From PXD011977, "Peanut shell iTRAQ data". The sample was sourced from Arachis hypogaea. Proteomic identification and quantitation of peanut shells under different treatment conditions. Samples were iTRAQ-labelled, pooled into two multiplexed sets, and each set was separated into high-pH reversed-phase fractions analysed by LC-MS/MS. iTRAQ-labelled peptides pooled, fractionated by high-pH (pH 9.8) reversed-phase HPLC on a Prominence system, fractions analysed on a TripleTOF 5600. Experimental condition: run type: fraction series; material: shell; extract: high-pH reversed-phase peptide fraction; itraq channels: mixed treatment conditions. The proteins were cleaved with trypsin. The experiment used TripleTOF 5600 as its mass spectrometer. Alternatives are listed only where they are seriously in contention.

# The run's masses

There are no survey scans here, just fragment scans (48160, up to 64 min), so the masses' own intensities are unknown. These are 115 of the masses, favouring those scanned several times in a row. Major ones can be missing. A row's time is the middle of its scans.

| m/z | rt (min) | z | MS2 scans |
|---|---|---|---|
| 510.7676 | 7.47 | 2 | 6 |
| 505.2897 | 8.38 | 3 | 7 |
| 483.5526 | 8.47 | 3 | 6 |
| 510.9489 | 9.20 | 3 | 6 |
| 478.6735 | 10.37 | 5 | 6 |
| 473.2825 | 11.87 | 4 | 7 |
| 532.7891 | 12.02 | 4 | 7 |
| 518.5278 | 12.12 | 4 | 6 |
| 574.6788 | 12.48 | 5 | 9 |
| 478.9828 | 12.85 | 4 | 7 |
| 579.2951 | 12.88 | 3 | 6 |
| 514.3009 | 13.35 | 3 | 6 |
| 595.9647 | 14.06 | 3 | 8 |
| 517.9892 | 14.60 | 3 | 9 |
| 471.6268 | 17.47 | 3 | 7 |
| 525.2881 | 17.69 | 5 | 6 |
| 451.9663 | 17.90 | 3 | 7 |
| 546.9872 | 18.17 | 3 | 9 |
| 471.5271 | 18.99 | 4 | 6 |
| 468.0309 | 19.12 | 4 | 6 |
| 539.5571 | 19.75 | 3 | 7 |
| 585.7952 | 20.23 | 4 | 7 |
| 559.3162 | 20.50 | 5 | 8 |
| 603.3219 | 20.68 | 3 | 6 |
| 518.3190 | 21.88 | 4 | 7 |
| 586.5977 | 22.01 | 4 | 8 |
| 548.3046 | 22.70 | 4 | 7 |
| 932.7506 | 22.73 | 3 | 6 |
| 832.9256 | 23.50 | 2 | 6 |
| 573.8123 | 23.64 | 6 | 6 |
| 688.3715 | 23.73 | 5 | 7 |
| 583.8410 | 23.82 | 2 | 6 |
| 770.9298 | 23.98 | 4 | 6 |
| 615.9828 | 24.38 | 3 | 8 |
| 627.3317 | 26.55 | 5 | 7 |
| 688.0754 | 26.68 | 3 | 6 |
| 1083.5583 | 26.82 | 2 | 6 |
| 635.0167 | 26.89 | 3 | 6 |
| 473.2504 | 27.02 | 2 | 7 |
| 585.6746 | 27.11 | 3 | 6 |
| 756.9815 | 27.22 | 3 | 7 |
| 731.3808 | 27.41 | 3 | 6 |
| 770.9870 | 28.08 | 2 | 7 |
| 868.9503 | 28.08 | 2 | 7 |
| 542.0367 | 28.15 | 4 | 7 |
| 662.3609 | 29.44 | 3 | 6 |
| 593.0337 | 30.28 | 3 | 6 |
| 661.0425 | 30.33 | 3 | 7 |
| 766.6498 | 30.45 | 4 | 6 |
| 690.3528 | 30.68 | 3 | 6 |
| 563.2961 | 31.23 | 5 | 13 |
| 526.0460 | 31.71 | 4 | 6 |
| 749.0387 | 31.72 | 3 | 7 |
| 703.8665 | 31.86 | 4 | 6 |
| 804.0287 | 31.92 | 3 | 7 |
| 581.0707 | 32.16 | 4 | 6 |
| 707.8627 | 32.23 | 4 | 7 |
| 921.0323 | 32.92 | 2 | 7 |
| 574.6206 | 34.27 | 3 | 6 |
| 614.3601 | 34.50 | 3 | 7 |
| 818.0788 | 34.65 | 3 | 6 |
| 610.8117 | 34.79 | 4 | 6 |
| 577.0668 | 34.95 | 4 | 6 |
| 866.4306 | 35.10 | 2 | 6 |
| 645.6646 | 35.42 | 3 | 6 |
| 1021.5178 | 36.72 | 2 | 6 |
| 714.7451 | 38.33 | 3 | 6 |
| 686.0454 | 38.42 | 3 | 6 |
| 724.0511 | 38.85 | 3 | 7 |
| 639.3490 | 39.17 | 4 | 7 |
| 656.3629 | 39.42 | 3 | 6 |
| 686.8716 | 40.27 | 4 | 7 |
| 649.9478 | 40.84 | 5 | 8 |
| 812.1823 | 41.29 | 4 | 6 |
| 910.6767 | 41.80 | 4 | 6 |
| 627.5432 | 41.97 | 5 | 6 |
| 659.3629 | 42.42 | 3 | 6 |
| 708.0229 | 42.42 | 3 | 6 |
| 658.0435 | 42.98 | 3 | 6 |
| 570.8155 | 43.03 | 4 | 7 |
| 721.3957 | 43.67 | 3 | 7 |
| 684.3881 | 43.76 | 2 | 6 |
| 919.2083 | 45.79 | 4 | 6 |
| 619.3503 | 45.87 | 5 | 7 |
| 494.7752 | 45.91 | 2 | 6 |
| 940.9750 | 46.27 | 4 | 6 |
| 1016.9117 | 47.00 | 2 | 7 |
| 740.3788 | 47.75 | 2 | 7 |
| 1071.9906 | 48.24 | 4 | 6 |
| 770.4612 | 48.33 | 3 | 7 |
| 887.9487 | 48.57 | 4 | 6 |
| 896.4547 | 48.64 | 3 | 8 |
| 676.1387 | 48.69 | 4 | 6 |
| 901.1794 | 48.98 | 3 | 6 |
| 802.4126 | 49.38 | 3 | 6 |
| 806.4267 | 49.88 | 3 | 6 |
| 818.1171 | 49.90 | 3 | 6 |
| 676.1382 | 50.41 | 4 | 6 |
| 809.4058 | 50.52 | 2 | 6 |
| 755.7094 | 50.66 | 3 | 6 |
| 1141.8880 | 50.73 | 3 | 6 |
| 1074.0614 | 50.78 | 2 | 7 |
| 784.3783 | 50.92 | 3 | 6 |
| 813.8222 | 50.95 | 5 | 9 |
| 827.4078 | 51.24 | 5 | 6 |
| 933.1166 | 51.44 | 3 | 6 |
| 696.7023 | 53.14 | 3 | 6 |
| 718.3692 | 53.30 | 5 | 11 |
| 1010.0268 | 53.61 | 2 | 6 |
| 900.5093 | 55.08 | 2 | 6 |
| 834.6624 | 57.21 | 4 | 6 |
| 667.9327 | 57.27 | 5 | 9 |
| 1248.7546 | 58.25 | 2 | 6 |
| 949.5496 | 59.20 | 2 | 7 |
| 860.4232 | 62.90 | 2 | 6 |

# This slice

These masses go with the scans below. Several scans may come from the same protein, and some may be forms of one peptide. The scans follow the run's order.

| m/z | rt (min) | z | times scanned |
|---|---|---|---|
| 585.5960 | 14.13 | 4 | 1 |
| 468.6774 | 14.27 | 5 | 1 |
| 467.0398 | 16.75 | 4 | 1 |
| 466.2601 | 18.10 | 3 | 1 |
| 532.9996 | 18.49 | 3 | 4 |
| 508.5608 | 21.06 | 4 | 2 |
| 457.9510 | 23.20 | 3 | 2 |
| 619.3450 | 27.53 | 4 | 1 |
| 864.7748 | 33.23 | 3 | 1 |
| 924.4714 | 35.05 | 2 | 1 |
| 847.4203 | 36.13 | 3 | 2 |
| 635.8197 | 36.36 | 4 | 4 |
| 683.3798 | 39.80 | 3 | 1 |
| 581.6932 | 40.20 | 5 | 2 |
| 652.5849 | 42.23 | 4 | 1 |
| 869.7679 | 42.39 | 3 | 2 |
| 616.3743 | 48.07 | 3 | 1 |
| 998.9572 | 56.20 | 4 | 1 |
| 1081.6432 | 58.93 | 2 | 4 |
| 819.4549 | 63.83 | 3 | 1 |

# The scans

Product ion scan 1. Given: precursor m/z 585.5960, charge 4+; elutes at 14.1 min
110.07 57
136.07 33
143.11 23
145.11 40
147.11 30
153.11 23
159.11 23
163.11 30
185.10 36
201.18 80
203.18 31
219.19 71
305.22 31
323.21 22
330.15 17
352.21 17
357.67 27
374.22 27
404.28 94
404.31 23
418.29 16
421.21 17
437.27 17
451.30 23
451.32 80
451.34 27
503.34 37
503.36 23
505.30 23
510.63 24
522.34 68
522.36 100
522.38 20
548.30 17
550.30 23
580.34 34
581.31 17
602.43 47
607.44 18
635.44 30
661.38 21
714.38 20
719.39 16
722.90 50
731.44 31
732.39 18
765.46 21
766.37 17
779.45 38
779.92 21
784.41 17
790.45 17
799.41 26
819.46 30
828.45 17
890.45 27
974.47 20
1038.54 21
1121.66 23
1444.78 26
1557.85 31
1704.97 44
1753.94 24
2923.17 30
Peak labels: 451.32 y1 +K(itraq8), 522.36 y2 +A, 635.44 y3 +I, 404.28 b1 +(itraq8)-V, 602.43 b3 +VV, 1121.66 b7, 1444.78 b10 +HEG, 722.90 b10^2, 1557.85 b11 +I, 779.45 b11^2, 1704.97 b12 +F, 714.38 b10-NH3^2, 110.07 immonium H
Top candidate: (itraq8)-VVVEPHRHEGIFIAK(itraq8) (99%)
From: Mediator of RNA polymerase II transcription subunit 36a (Ahy_A03g016818, A0A445E4F1)

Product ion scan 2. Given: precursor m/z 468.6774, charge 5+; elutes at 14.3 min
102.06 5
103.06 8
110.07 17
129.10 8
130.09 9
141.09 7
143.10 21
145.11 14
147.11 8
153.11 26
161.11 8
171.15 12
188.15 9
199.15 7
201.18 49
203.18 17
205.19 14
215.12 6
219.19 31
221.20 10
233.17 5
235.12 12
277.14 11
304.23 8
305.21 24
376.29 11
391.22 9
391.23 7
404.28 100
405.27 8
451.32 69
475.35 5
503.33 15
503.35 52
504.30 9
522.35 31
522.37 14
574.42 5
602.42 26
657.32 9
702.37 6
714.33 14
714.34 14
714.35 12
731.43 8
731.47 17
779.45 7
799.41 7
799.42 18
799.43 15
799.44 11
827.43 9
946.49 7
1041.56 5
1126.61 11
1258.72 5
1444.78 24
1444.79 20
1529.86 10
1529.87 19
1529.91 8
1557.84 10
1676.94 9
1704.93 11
The same neutral mass as scan 1, at another charge and at about the same time. Recurring here: scan 1's b1, b3, b10, b11^2, y1 and y2.
Peak labels: 451.32 y1 +K(itraq8), 522.35 y2 +A, 404.28 b1 +(itraq8)-V, 503.35 b2 +V, 602.42 b3 +V, 731.47 b4 +E, 1258.72 b8, 1444.79 b10 +EG, 779.45 b11^2 +I, 1704.93 b12 +F, 376.29 a1, 475.35 a2, 574.42 a3, 657.32 int(PHRHE), 714.34 int(PHRHEG), 110.07 immonium H, 305.21 intact tag
Top candidate: (itraq8)-VVVEPHRHEGIFIAK(itraq8) (99%)
From: Mediator of RNA polymerase II transcription subunit 36a (Ahy_A03g016818, A0A445E4F1)

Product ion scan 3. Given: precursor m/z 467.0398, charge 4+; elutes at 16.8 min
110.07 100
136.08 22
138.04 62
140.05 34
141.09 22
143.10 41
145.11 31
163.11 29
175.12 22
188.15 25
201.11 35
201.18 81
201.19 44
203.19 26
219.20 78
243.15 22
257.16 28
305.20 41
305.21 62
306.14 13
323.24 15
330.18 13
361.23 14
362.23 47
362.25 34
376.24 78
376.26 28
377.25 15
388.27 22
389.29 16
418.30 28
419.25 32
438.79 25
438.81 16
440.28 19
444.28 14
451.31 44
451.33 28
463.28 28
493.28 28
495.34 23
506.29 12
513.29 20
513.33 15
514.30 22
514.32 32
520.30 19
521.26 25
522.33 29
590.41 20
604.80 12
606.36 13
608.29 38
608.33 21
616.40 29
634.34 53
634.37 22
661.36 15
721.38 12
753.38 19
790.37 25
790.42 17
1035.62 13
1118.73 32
Peak labels: 451.31 y1 +K(itraq8), 438.79 y5^2, 495.34 y6^2 +L, 1118.73 y7 +E, 616.40 y8^2 +L, 362.23 b1 +(itraq8)-G, 463.28 b2 +T, 520.30 b3 +G, 634.34 b4 +N, 305.21 intact tag
Top candidate: (itraq8)-GTGNLELVAVRK(itraq8) (90%)
From: Allergen Ara h 1, clone P41B (P43238)

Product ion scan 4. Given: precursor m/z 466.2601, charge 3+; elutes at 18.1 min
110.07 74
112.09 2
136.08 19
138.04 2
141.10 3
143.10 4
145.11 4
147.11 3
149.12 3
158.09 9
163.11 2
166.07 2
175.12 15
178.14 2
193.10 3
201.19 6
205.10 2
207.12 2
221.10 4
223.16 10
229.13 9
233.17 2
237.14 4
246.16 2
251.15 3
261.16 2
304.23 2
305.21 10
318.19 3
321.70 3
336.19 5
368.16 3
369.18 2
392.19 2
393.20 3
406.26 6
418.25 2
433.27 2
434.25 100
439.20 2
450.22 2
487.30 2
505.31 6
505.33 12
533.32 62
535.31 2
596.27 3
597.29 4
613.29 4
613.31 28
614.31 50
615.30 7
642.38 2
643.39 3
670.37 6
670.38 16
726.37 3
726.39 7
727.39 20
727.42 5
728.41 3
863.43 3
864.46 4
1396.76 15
Peak labels: none made
Top candidate: unidentified

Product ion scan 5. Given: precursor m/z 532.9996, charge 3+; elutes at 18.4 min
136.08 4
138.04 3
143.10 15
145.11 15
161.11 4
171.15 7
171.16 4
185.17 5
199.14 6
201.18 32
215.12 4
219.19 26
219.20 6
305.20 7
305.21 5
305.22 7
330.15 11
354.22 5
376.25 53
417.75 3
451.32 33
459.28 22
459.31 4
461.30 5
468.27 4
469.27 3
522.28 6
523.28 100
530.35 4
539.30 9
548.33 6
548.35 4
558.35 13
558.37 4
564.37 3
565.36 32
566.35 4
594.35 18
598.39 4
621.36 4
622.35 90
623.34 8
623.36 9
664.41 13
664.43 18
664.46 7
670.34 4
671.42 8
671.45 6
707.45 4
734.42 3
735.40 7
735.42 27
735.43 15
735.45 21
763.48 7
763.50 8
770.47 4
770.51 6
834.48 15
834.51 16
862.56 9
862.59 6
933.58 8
Peak labels: 451.32 y1 +K(itraq8), 565.36 y2 +N, 664.43 y3 +V, 763.50 y4 +V, 862.56 y5 +V, 376.25 b1 +(itraq8)-A, 523.28 b2 +M(ox), 622.35 b3 +V, 735.43 b4 +I, 834.51 b5 +V, 933.58 b6 +V, 548.33 y2-NH3, 459.28 b2-CH4SO, 770.51 b5-CH4SO, 594.35 a3, 171.15 int(VV-CO), 199.14 int(VV), 305.21 intact tag
Top candidate: (itraq8)-AM(ox)VIVVVNK(itraq8) (99%)
From: Allergen Ara h 1, clone P41B (P43238)

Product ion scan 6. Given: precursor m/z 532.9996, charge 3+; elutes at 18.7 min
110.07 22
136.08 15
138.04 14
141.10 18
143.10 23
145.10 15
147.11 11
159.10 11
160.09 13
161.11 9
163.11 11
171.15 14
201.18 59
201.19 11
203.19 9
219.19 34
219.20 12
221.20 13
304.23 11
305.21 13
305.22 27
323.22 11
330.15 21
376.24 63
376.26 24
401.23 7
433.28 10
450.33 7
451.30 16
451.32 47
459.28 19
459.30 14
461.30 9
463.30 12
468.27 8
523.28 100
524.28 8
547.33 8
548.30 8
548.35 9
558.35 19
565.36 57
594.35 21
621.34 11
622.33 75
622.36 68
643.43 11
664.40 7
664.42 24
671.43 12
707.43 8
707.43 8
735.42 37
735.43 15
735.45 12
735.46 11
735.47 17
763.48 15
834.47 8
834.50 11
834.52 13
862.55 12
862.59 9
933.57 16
The same precursor as scan 5 and at about the same time. The peaks in common include scan 5's b3, b4, b5, b6, y1, y2, y3 and y5.
Peak labels: 451.32 y1 +K(itraq8), 565.36 y2 +N, 664.42 y3 +V, 862.55 y5 +VV, 376.24 b1 +(itraq8)-A, 523.28 b2 +M(ox), 622.36 b3 +V, 735.43 b4 +I, 834.50 b5 +V, 933.57 b6 +V, 459.28 b2-CH4SO, 558.35 b3-CH4SO, 671.43 b4-CH4SO, 594.35 a3
Top candidate: (itraq8)-AM(ox)VIVVVNK(itraq8) (99%)
From: Allergen Ara h 1, clone P41B (P43238)

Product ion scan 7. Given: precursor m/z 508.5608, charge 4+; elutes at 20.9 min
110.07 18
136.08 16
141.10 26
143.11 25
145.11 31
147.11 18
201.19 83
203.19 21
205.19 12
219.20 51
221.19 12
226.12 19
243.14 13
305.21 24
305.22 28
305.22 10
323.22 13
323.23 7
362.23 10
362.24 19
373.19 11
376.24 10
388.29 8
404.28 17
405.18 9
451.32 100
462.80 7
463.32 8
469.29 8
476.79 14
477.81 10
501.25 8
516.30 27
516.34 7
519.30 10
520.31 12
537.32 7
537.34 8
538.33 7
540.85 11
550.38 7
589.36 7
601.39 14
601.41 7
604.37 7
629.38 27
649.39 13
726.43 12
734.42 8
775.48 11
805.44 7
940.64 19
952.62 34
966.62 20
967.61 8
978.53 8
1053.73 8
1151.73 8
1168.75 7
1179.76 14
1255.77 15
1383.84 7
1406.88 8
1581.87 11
Peak labels: 451.32 y1 +K(itraq8), 940.64 y3 +GK(itraq8), 1053.73 y4 +I, 1168.75 y5 +D, 1255.77 y6 +S, 516.30 b3 +(itraq8)-GPG, 629.38 b4 +L, 978.53 b7 +FSD, 1151.73 y5-NH3
Top candidate: (itraq8)-GPGLFSDIGK(itraq8)K(itraq8) (99%)
From: Mitochondrial outer membrane protein porin (Ahy_Scaffold1g106999, A0A444WU52)

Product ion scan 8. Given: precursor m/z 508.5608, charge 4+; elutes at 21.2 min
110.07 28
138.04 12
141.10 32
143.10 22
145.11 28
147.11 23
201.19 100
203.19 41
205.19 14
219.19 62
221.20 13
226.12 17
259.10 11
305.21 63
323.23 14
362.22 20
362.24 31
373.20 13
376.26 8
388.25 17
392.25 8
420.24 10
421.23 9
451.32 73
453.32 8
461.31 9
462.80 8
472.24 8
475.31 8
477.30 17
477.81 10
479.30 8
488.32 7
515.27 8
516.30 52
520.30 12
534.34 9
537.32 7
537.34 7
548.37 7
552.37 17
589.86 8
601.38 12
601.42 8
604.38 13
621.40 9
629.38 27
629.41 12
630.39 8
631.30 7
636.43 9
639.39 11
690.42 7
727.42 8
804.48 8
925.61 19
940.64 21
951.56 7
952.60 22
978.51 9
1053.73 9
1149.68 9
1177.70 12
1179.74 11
The same precursor as scan 7 and at about the same time. Recurring here: that scan's b3, b7, y1, y3 and y4.
Peak labels: 451.32 y1 +K(itraq8), 940.64 y3 +GK(itraq8), 1053.73 y4 +I, 362.24 b1 +(itraq8)-G, 516.30 b3 +PG, 978.51 b7, 488.32 a3, 305.21 intact tag
Top candidate: (itraq8)-GPGLFSDIGK(itraq8)K(itraq8) (99%)
From: Mitochondrial outer membrane protein porin (Ahy_Scaffold1g106999, A0A444WU52)

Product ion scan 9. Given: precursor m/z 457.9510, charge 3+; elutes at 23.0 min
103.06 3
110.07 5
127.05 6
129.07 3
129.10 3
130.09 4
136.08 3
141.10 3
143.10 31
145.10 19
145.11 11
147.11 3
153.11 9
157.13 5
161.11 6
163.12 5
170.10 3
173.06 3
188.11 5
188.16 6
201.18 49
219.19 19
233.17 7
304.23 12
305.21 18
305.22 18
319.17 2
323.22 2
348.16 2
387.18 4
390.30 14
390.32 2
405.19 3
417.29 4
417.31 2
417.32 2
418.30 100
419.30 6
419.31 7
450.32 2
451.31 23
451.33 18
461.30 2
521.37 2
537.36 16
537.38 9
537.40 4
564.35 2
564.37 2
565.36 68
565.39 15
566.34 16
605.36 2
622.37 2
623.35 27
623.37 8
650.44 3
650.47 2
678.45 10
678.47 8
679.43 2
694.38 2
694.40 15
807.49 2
Peak labels: 566.34 y2 +DK(itraq8), 623.37 y3 +G, 694.40 y4 +A, 807.49 y5 +L, 418.30 b1 +(itraq8)-I, 565.36 b2 +F, 678.45 b3 +L, 605.36 y3-H2O, 390.30 a1, 537.36 a2
Top candidate: (itraq8)-IFLAGDK(itraq8) (98%)
From: Allergen Ara h 1, clone P41B (P43238)

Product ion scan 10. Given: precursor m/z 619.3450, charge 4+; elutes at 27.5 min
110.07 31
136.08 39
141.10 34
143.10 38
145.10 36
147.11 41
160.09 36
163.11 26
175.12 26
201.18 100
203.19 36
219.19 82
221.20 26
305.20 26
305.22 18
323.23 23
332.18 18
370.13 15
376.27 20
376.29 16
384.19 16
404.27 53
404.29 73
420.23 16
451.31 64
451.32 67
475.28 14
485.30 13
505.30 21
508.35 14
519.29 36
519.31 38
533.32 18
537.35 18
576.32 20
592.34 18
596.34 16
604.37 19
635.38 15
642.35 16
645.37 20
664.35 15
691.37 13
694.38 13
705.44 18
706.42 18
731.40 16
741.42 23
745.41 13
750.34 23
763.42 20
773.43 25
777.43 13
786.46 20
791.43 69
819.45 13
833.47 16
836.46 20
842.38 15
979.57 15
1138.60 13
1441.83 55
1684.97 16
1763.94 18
Peak labels: 451.32 y1 +K(itraq8), 635.38 y8^2, 1441.83 y10 +TA, 404.29 b1 +(itraq8)-V, 519.31 b2 +N(deam), 791.43 b5 +GSQ, 1763.94 b14, 777.43 y11-NH3^2, 645.37 b4-H2O, 376.29 a1, 136.08 immonium Y, 305.22 intact tag
Top candidate: (itraq8)-VN(deam)GSQIETAARPYAFIK(itraq8) (50%)
From: 25.3 kDa vesicle transport protein (Ahy_B10g105193, A0A444X7K5), if the peptide is right

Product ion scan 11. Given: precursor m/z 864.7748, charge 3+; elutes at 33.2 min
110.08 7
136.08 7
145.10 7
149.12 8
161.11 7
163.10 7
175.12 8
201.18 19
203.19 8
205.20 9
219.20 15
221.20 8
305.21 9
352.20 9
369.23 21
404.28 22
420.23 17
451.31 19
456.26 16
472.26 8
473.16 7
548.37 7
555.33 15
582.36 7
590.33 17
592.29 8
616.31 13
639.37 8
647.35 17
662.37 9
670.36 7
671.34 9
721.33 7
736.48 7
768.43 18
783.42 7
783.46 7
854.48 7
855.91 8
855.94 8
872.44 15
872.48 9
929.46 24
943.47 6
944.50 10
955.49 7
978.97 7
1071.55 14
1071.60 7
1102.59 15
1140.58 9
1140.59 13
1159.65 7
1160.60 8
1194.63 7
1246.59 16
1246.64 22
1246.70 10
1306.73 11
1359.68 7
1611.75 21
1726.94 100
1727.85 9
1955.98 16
Peak labels: 175.12 y1 +R, 369.23 y3 +PP, 456.26 y4 +S, 555.33 y5 +V, 670.36 y6 +D, 854.48 y8 +AL, 1102.59 y10 +FT, 1246.64 y12 +SG, 404.28 b1 +(itraq8)-V, 872.48 b6, 352.20 y3-NH3, 305.21 intact tag
Top candidate: (itraq8)-VGEGPQAQC(cam)ISGFTALDVSPPR picked at isotope +2 (90%)
From: Aspartic proteinase (Ahy_A04g021191, A0A445DJY5)

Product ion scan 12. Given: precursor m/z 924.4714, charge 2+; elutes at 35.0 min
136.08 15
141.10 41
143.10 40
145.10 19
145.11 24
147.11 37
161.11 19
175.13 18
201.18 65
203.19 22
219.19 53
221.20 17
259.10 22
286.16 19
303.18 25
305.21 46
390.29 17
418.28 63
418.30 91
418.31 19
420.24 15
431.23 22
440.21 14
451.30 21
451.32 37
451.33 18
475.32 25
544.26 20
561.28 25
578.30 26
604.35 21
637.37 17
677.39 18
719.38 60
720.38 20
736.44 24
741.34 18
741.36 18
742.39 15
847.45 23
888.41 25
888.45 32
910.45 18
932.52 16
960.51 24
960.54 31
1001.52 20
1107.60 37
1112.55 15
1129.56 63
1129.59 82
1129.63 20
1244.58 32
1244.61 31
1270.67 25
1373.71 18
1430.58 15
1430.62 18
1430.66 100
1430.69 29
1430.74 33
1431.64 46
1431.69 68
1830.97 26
Peak labels: 303.18 y2 +QR, 431.23 y3 +Q, 578.30 y4 +F, 741.36 y5 +Y, 888.45 y6 +F, 1001.52 y7 +L, 1129.59 y8 +Q, 1244.61 y9 +D, 1430.66 y11 +GE, 418.30 b1 +(itraq8)-I, 475.32 b2 +G, 719.38 b4 +ED, 847.45 b5 +Q, 960.54 b6 +L, 1107.60 b7 +F, 1270.67 b8 +Y, 561.28 y4-NH3, 1112.55 y8-NH3, 305.21 intact tag
Top candidate: (itraq8)-IGEDQLFYFQQR (99%)
From: Uncharacterized protein (Ahy_A06g030077, A0A445CV56)

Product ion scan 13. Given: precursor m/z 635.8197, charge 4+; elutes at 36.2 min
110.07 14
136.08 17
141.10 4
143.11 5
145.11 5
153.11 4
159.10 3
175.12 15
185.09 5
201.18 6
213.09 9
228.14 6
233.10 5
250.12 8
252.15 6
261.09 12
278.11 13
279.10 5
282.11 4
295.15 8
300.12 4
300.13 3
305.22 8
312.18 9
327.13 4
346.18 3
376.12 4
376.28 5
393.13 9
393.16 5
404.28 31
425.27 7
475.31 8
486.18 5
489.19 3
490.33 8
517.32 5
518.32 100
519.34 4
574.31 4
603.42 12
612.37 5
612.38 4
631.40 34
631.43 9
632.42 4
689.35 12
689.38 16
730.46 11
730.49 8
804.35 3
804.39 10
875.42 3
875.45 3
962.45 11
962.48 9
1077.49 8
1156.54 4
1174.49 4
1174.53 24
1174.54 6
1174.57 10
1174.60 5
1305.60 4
Peak labels: 175.12 y1 +R, 312.18 y2 +H, 425.27 y3 +L, 689.38 y5 +TY, 804.39 y6 +D, 875.45 y7 +A, 962.48 y8 +S, 1077.49 y9 +D, 1174.54 y10 +P, 1305.60 y11 +M, 404.28 b1 +(itraq8)-V, 518.32 b2 +N, 631.40 b3 +I, 730.49 b4 +V, 295.15 y2-NH3, 1156.54 y10-H2O, 1174.57 b18-H2O^2, 376.28 a1, 490.33 a2, 603.42 a3, 185.09 int(PD-CO), 213.09 int(PD), 228.14 int(NI), 250.12 int(NY-CO), 278.11 int(NY), 279.10 int(YD), 110.07 immonium H, 136.08 immonium Y, 305.22 intact tag
Top candidate: (itraq8)-VNIVINYDMPDSADTYLHR (99%)
From: RNA helicase (Ahy_A02g009950, A0A445EIW8)

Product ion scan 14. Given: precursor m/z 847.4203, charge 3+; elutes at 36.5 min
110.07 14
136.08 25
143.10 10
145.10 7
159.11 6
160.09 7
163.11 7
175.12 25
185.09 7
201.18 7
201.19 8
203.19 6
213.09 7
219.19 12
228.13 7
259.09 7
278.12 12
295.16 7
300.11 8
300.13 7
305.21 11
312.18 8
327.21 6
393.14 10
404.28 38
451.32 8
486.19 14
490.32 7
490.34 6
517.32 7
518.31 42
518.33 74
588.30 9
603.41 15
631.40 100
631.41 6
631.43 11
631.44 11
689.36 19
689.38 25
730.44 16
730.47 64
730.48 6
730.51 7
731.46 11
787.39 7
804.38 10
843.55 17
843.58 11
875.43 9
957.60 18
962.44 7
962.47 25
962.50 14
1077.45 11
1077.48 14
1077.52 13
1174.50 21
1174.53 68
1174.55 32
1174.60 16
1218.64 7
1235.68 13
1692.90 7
Same neutral mass as scan 13, at another charge and at about the same time. The peaks in common include scan 13's b4, y1, y2, y5, y7, y8, y9 and y10.
Peak labels: 175.12 y1 +R, 312.18 y2 +H, 689.36 y5 +TYL, 875.43 y7 +AD, 962.47 y8 +S, 1077.48 y9 +D, 1174.55 y10 +P, 404.28 b1 +(itraq8)-V, 518.33 b2 +N, 631.41 b3 +I, 730.48 b4 +V, 843.55 b5 +I, 957.60 b6 +N, 1235.68 b8 +YD, 295.16 y2-NH3, 787.39 y6-NH3, 1218.64 b8-NH3, 1174.60 b18-H2O^2, 603.41 a3, 393.14 int(NYD), 110.07 immonium H, 136.08 immonium Y
Top candidate: (itraq8)-VNIVINYDMPDSADTYLHR (99%)
From: RNA helicase (Ahy_A02g009950, A0A445EIW8)

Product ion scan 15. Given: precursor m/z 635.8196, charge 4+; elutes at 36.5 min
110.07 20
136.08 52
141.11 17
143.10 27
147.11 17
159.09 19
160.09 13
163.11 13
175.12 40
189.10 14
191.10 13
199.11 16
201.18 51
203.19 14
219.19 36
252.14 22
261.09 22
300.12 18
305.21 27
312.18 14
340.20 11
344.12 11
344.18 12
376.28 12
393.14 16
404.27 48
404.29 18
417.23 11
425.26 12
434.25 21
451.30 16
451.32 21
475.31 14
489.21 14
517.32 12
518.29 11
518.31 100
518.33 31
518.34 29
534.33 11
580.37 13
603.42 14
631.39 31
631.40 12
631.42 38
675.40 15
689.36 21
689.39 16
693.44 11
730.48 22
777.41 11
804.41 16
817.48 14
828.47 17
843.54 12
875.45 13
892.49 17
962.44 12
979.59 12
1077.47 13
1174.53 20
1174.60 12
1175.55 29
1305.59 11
The same precursor as scan 13 and at about the same time. Shared peaks include that scan's b2, b3, b4, y2, y3, y7, y10 and y11.
Peak labels: 312.18 y2 +HR, 425.26 y3 +L, 804.41 y6 +DTY, 875.45 y7 +A, 1174.53 y10 +PDS, 1305.59 y11 +M, 404.27 b1 +(itraq8)-V, 518.33 b2 +N, 631.40 b3 +I, 730.48 b4 +V, 1174.60 b18-H2O^2, 376.28 a1, 603.42 a3, 110.07 immonium H, 136.08 immonium Y
Top candidate: (itraq8)-VNIVINYDMPDSADTYLHR (99%)
From: RNA helicase (Ahy_A02g009950, A0A445EIW8)

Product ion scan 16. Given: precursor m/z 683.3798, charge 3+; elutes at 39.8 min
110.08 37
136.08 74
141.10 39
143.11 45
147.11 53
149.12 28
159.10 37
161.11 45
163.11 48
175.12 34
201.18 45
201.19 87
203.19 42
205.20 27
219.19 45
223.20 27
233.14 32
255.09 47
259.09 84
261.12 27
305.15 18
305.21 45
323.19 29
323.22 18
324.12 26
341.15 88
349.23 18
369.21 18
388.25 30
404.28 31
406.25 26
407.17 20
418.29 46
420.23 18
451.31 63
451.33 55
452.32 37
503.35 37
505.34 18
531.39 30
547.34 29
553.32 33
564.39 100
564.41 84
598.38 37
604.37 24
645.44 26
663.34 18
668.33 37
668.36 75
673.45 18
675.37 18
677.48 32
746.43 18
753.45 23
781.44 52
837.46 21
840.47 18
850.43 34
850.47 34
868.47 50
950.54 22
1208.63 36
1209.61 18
Peak labels: 564.41 y2 +LK(itraq8), 677.48 y3 +I, 406.25 b1 +(itraq8)-T, 553.32 b2 +F, 668.36 b3 +D, 781.44 b4 +L, 868.47 b5 +S, 1208.63 b8 +PQD, 850.47 b5-H2O, 753.45 a4, 341.15 int(PQD), 136.08 immonium Y, 305.21 intact tag
Top candidate: (itraq8)-TFDLSPQDYILK(itraq8) (99%)
From: Aspartic proteinase (Ahy_A04g021191, A0A445DJY5)

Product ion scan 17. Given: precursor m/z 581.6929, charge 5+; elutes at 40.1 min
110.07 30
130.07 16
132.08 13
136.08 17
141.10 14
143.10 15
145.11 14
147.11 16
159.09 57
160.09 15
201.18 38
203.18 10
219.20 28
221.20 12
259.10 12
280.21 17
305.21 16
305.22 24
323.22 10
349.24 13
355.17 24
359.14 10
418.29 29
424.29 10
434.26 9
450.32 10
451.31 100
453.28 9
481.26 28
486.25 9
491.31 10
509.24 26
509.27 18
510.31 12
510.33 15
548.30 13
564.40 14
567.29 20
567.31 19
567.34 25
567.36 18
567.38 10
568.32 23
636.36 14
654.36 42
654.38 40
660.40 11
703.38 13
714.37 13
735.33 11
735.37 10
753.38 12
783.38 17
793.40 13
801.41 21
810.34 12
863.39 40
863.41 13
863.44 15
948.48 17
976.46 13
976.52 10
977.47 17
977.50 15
Peak labels: none made
Top candidate: no peptide assigned

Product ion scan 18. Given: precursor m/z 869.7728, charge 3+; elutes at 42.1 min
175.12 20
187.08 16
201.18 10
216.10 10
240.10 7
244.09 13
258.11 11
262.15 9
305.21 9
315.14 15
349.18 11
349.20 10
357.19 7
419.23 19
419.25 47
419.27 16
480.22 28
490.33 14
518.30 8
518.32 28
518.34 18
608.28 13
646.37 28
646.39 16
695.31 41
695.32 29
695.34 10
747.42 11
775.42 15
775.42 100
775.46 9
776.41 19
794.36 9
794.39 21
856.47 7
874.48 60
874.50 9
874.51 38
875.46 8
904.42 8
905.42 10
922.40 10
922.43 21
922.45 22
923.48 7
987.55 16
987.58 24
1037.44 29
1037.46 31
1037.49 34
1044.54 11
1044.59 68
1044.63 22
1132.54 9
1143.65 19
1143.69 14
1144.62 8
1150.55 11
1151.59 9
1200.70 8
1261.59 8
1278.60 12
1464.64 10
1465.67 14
Peak labels: 175.12 y1 +R, 262.15 y2 +S, 349.18 y3 +S, 480.22 y4 +M, 608.28 y5 +Q, 695.31 y6 +S, 794.39 y7 +V, 922.45 y8 +Q, 1037.46 y9 +D, 1150.55 y10 +L, 1278.60 y11 +Q, 419.25 b1 +(itraq8)-N, 518.32 b2 +V, 646.39 b3 +Q, 775.42 b4 +E, 874.50 b5 +V, 987.58 b6 +L, 1044.59 b7 +G, 1143.69 b8 +V, 1200.70 b9 +G, 904.42 y8-H2O, 905.42 y8-NH3, 1132.54 y10-H2O, 1261.59 y11-NH3, 695.32 y12-H2O^2, 856.47 b5-H2O, 490.33 a2, 216.10 int(SQ), 244.09 int(DQ), 305.21 intact tag
Top candidate: (itraq8)-NVQEVLGVGEQLDQVSQMSSR (99%)
From: 25.3 kDa vesicle transport protein (Ahy_B10g105193, A0A444X7K5)

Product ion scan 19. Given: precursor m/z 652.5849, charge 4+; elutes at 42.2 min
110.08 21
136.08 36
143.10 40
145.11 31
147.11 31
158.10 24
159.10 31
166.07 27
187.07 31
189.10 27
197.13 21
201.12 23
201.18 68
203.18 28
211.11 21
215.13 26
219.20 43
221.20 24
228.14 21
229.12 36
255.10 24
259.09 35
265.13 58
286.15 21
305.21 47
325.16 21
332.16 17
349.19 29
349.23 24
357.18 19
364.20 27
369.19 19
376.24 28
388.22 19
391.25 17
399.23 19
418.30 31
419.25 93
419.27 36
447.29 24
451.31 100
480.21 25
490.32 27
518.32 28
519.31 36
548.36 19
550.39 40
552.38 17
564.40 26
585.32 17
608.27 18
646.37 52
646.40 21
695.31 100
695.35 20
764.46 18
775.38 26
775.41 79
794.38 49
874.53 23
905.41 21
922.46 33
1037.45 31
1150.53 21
Same neutral mass as scan 18, in a different charge state and at about the same time. Shared peaks include scan 18's b2, b4, y3, y5, y6, y7, y9 and y10.
Peak labels: 349.19 y3 +SSR, 480.21 y4 +M, 608.27 y5 +Q, 695.31 y6 +S, 794.38 y7 +V, 1037.45 y9 +DQ, 1150.53 y10 +L, 419.25 b1 +(itraq8)-N, 518.32 b2 +V, 646.37 b3 +Q, 775.41 b4 +E, 905.41 y8-NH3, 391.25 a1, 490.32 a2, 305.21 intact tag
Top candidate: (itraq8)-NVQEVLGVGEQLDQVSQMSSR (90%)
From: 25.3 kDa vesicle transport protein (Ahy_B10g105193, A0A444X7K5)

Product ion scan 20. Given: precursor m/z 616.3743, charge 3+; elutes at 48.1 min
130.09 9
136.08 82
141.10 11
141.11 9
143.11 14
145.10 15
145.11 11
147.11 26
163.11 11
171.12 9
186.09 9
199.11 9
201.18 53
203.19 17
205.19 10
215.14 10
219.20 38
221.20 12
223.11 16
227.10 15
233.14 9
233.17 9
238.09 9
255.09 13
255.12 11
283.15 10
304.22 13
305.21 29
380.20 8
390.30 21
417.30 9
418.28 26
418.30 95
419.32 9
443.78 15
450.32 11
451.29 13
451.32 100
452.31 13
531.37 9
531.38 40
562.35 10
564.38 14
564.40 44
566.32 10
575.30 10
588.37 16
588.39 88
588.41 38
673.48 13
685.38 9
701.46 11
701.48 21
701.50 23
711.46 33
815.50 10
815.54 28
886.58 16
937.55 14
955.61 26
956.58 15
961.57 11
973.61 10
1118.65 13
Peak labels: 451.32 y1 +K(itraq8), 564.40 y2 +L, 711.46 y3 +F, 961.57 y5 +SY, 418.30 b1 +(itraq8)-I, 531.38 b2 +L, 588.41 b3 +G, 701.48 b4 +L, 815.54 b5 +N, 886.58 b6 +A, 973.61 b7 +S, 955.61 b7-H2O, 956.58 b7-NH3, 1118.65 b8-H2O, 390.30 a1, 136.08 immonium Y, 305.21 intact tag
Top candidate: (itraq8)-ILGLNASYFLK(itraq8) (99%)
From: Mediator of RNA polymerase II transcription subunit 36a (Ahy_A03g016818, A0A445E4F1)

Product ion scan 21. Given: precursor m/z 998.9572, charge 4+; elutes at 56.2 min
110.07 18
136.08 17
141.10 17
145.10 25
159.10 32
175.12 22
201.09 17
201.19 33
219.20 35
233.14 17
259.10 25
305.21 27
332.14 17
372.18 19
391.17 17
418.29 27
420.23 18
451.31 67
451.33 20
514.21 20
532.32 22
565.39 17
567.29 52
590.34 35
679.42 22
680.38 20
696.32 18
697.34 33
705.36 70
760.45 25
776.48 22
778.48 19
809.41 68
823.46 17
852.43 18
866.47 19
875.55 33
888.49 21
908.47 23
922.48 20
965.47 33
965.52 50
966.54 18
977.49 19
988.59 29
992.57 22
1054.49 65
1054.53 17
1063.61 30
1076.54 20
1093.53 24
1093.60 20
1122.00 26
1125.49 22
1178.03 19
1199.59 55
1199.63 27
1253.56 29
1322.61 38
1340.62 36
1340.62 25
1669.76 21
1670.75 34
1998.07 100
Peak labels: 175.12 y1 +R, 567.29 y4 +YQT, 696.32 y5 +E, 809.41 y6 +L, 908.47 y7 +V, 965.52 y8 +G, 420.23 b1 +(itraq8)-D, 590.34 b3 +GI, 705.36 b4 +D, 852.43 b5 +F, 1054.49 b7 +SD, 1253.56 b9 +AQ, 1340.62 b10 +S, 1670.75 b13 +MQA, 1076.54 y9-NH3, 1322.61 b10-H2O, 305.21 intact tag
Top candidate: (itraq8)-DGIDFSDAQSMQAIQEWDLAENMQGVLEYQTR (90%)
From: PITH domain-containing protein (Ahy_A10g051288, A0A445BC88)

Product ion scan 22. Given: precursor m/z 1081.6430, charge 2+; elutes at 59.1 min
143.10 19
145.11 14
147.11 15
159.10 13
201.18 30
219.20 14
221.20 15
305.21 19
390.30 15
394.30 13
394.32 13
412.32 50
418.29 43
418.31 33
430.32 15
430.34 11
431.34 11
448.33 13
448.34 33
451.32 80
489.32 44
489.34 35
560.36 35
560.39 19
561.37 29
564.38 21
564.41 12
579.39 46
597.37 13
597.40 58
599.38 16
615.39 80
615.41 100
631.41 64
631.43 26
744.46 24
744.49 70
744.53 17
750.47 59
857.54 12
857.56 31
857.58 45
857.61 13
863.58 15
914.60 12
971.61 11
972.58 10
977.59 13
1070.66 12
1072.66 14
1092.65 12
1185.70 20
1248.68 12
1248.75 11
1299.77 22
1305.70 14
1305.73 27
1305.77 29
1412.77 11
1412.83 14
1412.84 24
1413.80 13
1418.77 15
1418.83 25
Peak labels: 451.32 y1 +K(itraq8), 564.41 y2 +I, 750.47 y3 +W, 863.58 y4 +I, 977.59 y5 +N, 1092.65 y6 +D, 1248.75 y8 +GV, 1305.73 y9 +G, 1418.83 y10 +L, 418.29 b1 +(itraq8)-L, 560.36 b3 +AA, 631.41 b4 +A, 744.49 b5 +I, 857.58 b6 +L, 914.60 b7 +G, 971.61 b8 +G, 1185.70 b10 +VD, 1299.77 b11 +N, 1412.84 b12 +I, 390.30 a1, 1072.66 parent-H2O^2, 305.21 intact tag
Top candidate: (itraq8)-LAAAILGGVDNIWIK(itraq8) (99%)
From: Mediator of RNA polymerase II transcription subunit 36a (Ahy_A03g016818, A0A445E4F1)

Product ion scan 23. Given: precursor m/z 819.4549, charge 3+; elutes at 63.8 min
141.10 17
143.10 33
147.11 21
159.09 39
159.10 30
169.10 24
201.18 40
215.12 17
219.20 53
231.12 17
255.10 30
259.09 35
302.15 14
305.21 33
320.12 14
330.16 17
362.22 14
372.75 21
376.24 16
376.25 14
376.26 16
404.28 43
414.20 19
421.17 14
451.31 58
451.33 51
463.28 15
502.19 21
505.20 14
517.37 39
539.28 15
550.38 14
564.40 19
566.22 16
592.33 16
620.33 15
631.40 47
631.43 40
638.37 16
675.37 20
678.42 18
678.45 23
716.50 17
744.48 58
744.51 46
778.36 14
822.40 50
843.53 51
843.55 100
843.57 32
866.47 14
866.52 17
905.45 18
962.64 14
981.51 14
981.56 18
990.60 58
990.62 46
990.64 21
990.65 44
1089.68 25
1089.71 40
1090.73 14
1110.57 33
Peak labels: 564.40 y2 +LK(itraq8), 678.45 y3 +N, 866.52 y5 +GM, 1110.57 y7 +ED, 404.28 b1 +(itraq8)-V, 517.37 b2 +L, 631.40 b3 +N, 744.48 b4 +L, 843.55 b5 +V, 990.62 b6 +F, 1089.71 b7 +V, 716.50 a4, 159.09 immonium W, 305.21 intact tag
Top candidate: (itraq8)-VLNLVFVWAEDGMNLK(itraq8) (99%)
From: Large ribosomal subunit protein bL25 beta domain-containing protein (Ahy_A01g004908, A0A445EXI7)

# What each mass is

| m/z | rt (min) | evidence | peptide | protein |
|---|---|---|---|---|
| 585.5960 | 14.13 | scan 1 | (itraq8)-VVVEPHRHEGIFIAK(itraq8) | Mediator of RNA polymerase II transcription subunit 36a (A0A445E4F1) |
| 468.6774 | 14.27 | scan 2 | (itraq8)-VVVEPHRHEGIFIAK(itraq8) | Mediator of RNA polymerase II transcription subunit 36a (A0A445E4F1) |
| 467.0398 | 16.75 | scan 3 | (itraq8)-GTGNLELVAVRK(itraq8) | Allergen Ara h 1, clone P41B (P43238) |
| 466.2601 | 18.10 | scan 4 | unlabelled | - |
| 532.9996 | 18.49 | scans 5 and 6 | (itraq8)-AM(ox)VIVVVNK(itraq8) | Allergen Ara h 1, clone P41B (P43238) |
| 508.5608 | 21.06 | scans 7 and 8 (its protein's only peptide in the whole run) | (itraq8)-GPGLFSDIGK(itraq8)K(itraq8) | Mitochondrial outer membrane protein porin (A0A444WU52) (rests on one peptide) |
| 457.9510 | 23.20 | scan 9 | (itraq8)-IFLAGDK(itraq8) | Allergen Ara h 1, clone P41B (P43238) |
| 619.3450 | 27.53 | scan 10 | (itraq8)-VN(deam)GSQIETAARPYAFIK(itraq8) (uncertain) | 25.3 kDa vesicle transport protein (A0A444X7K5), if the peptide is right |
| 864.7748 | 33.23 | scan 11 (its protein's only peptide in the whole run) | (itraq8)-VGEGPQAQC(cam)ISGFTALDVSPPR picked at isotope +2 | Aspartic proteinase (A0A445DJY5) (rests on one peptide) |
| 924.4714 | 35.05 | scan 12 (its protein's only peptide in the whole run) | (itraq8)-IGEDQLFYFQQR | Uncharacterized protein (A0A445CV56) (rests on one peptide) |
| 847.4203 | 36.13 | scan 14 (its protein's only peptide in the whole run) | (itraq8)-VNIVINYDMPDSADTYLHR | RNA helicase (A0A445EIW8) (rests on one peptide) |
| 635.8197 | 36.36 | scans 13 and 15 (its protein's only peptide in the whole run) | (itraq8)-VNIVINYDMPDSADTYLHR | RNA helicase (A0A445EIW8) (rests on one peptide) |
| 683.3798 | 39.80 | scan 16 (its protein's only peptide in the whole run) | (itraq8)-TFDLSPQDYILK(itraq8) | Aspartic proteinase (A0A445DJY5) (rests on one peptide) |
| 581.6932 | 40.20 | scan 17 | unlabelled | - |
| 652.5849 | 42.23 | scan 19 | (itraq8)-NVQEVLGVGEQLDQVSQMSSR | 25.3 kDa vesicle transport protein (A0A444X7K5) |
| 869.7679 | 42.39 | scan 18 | (itraq8)-NVQEVLGVGEQLDQVSQMSSR | 25.3 kDa vesicle transport protein (A0A444X7K5) |
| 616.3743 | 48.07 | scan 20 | (itraq8)-ILGLNASYFLK(itraq8) | Mediator of RNA polymerase II transcription subunit 36a (A0A445E4F1) |
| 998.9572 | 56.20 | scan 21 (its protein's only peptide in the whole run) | (itraq8)-DGIDFSDAQSMQAIQEWDLAENMQGVLEYQTR | PITH domain-containing protein (A0A445BC88) (rests on one peptide) |
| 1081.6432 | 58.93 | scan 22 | (itraq8)-LAAAILGGVDNIWIK(itraq8) | Mediator of RNA polymerase II transcription subunit 36a (A0A445E4F1) |
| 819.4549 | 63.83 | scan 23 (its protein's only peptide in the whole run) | (itraq8)-VLNLVFVWAEDGMNLK(itraq8) | Large ribosomal subunit protein bL25 beta domain-containing protein (A0A445EXI7) (rests on one peptide) |

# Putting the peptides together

- Scans 1, 2, 20 and 22: 3 peptides of Mediator of RNA polymerase II transcription subunit 36a (Ahy_A03g016818, A0A445E4F1). These scans cover residues 71-85, 130-144 and 231-241 of its 309 residues.
- Scans 3, 5, 6 and 9: 3 peptides of Allergen Ara h 1, clone P41B (P43238). These scans cover residues 452-472 and 541-547 of its 626 residues.
- Scans 11 and 16: 2 peptides of Aspartic proteinase (Ahy_A04g021191, A0A445DJY5). These scans cover residues 457-490 of its 521 residues.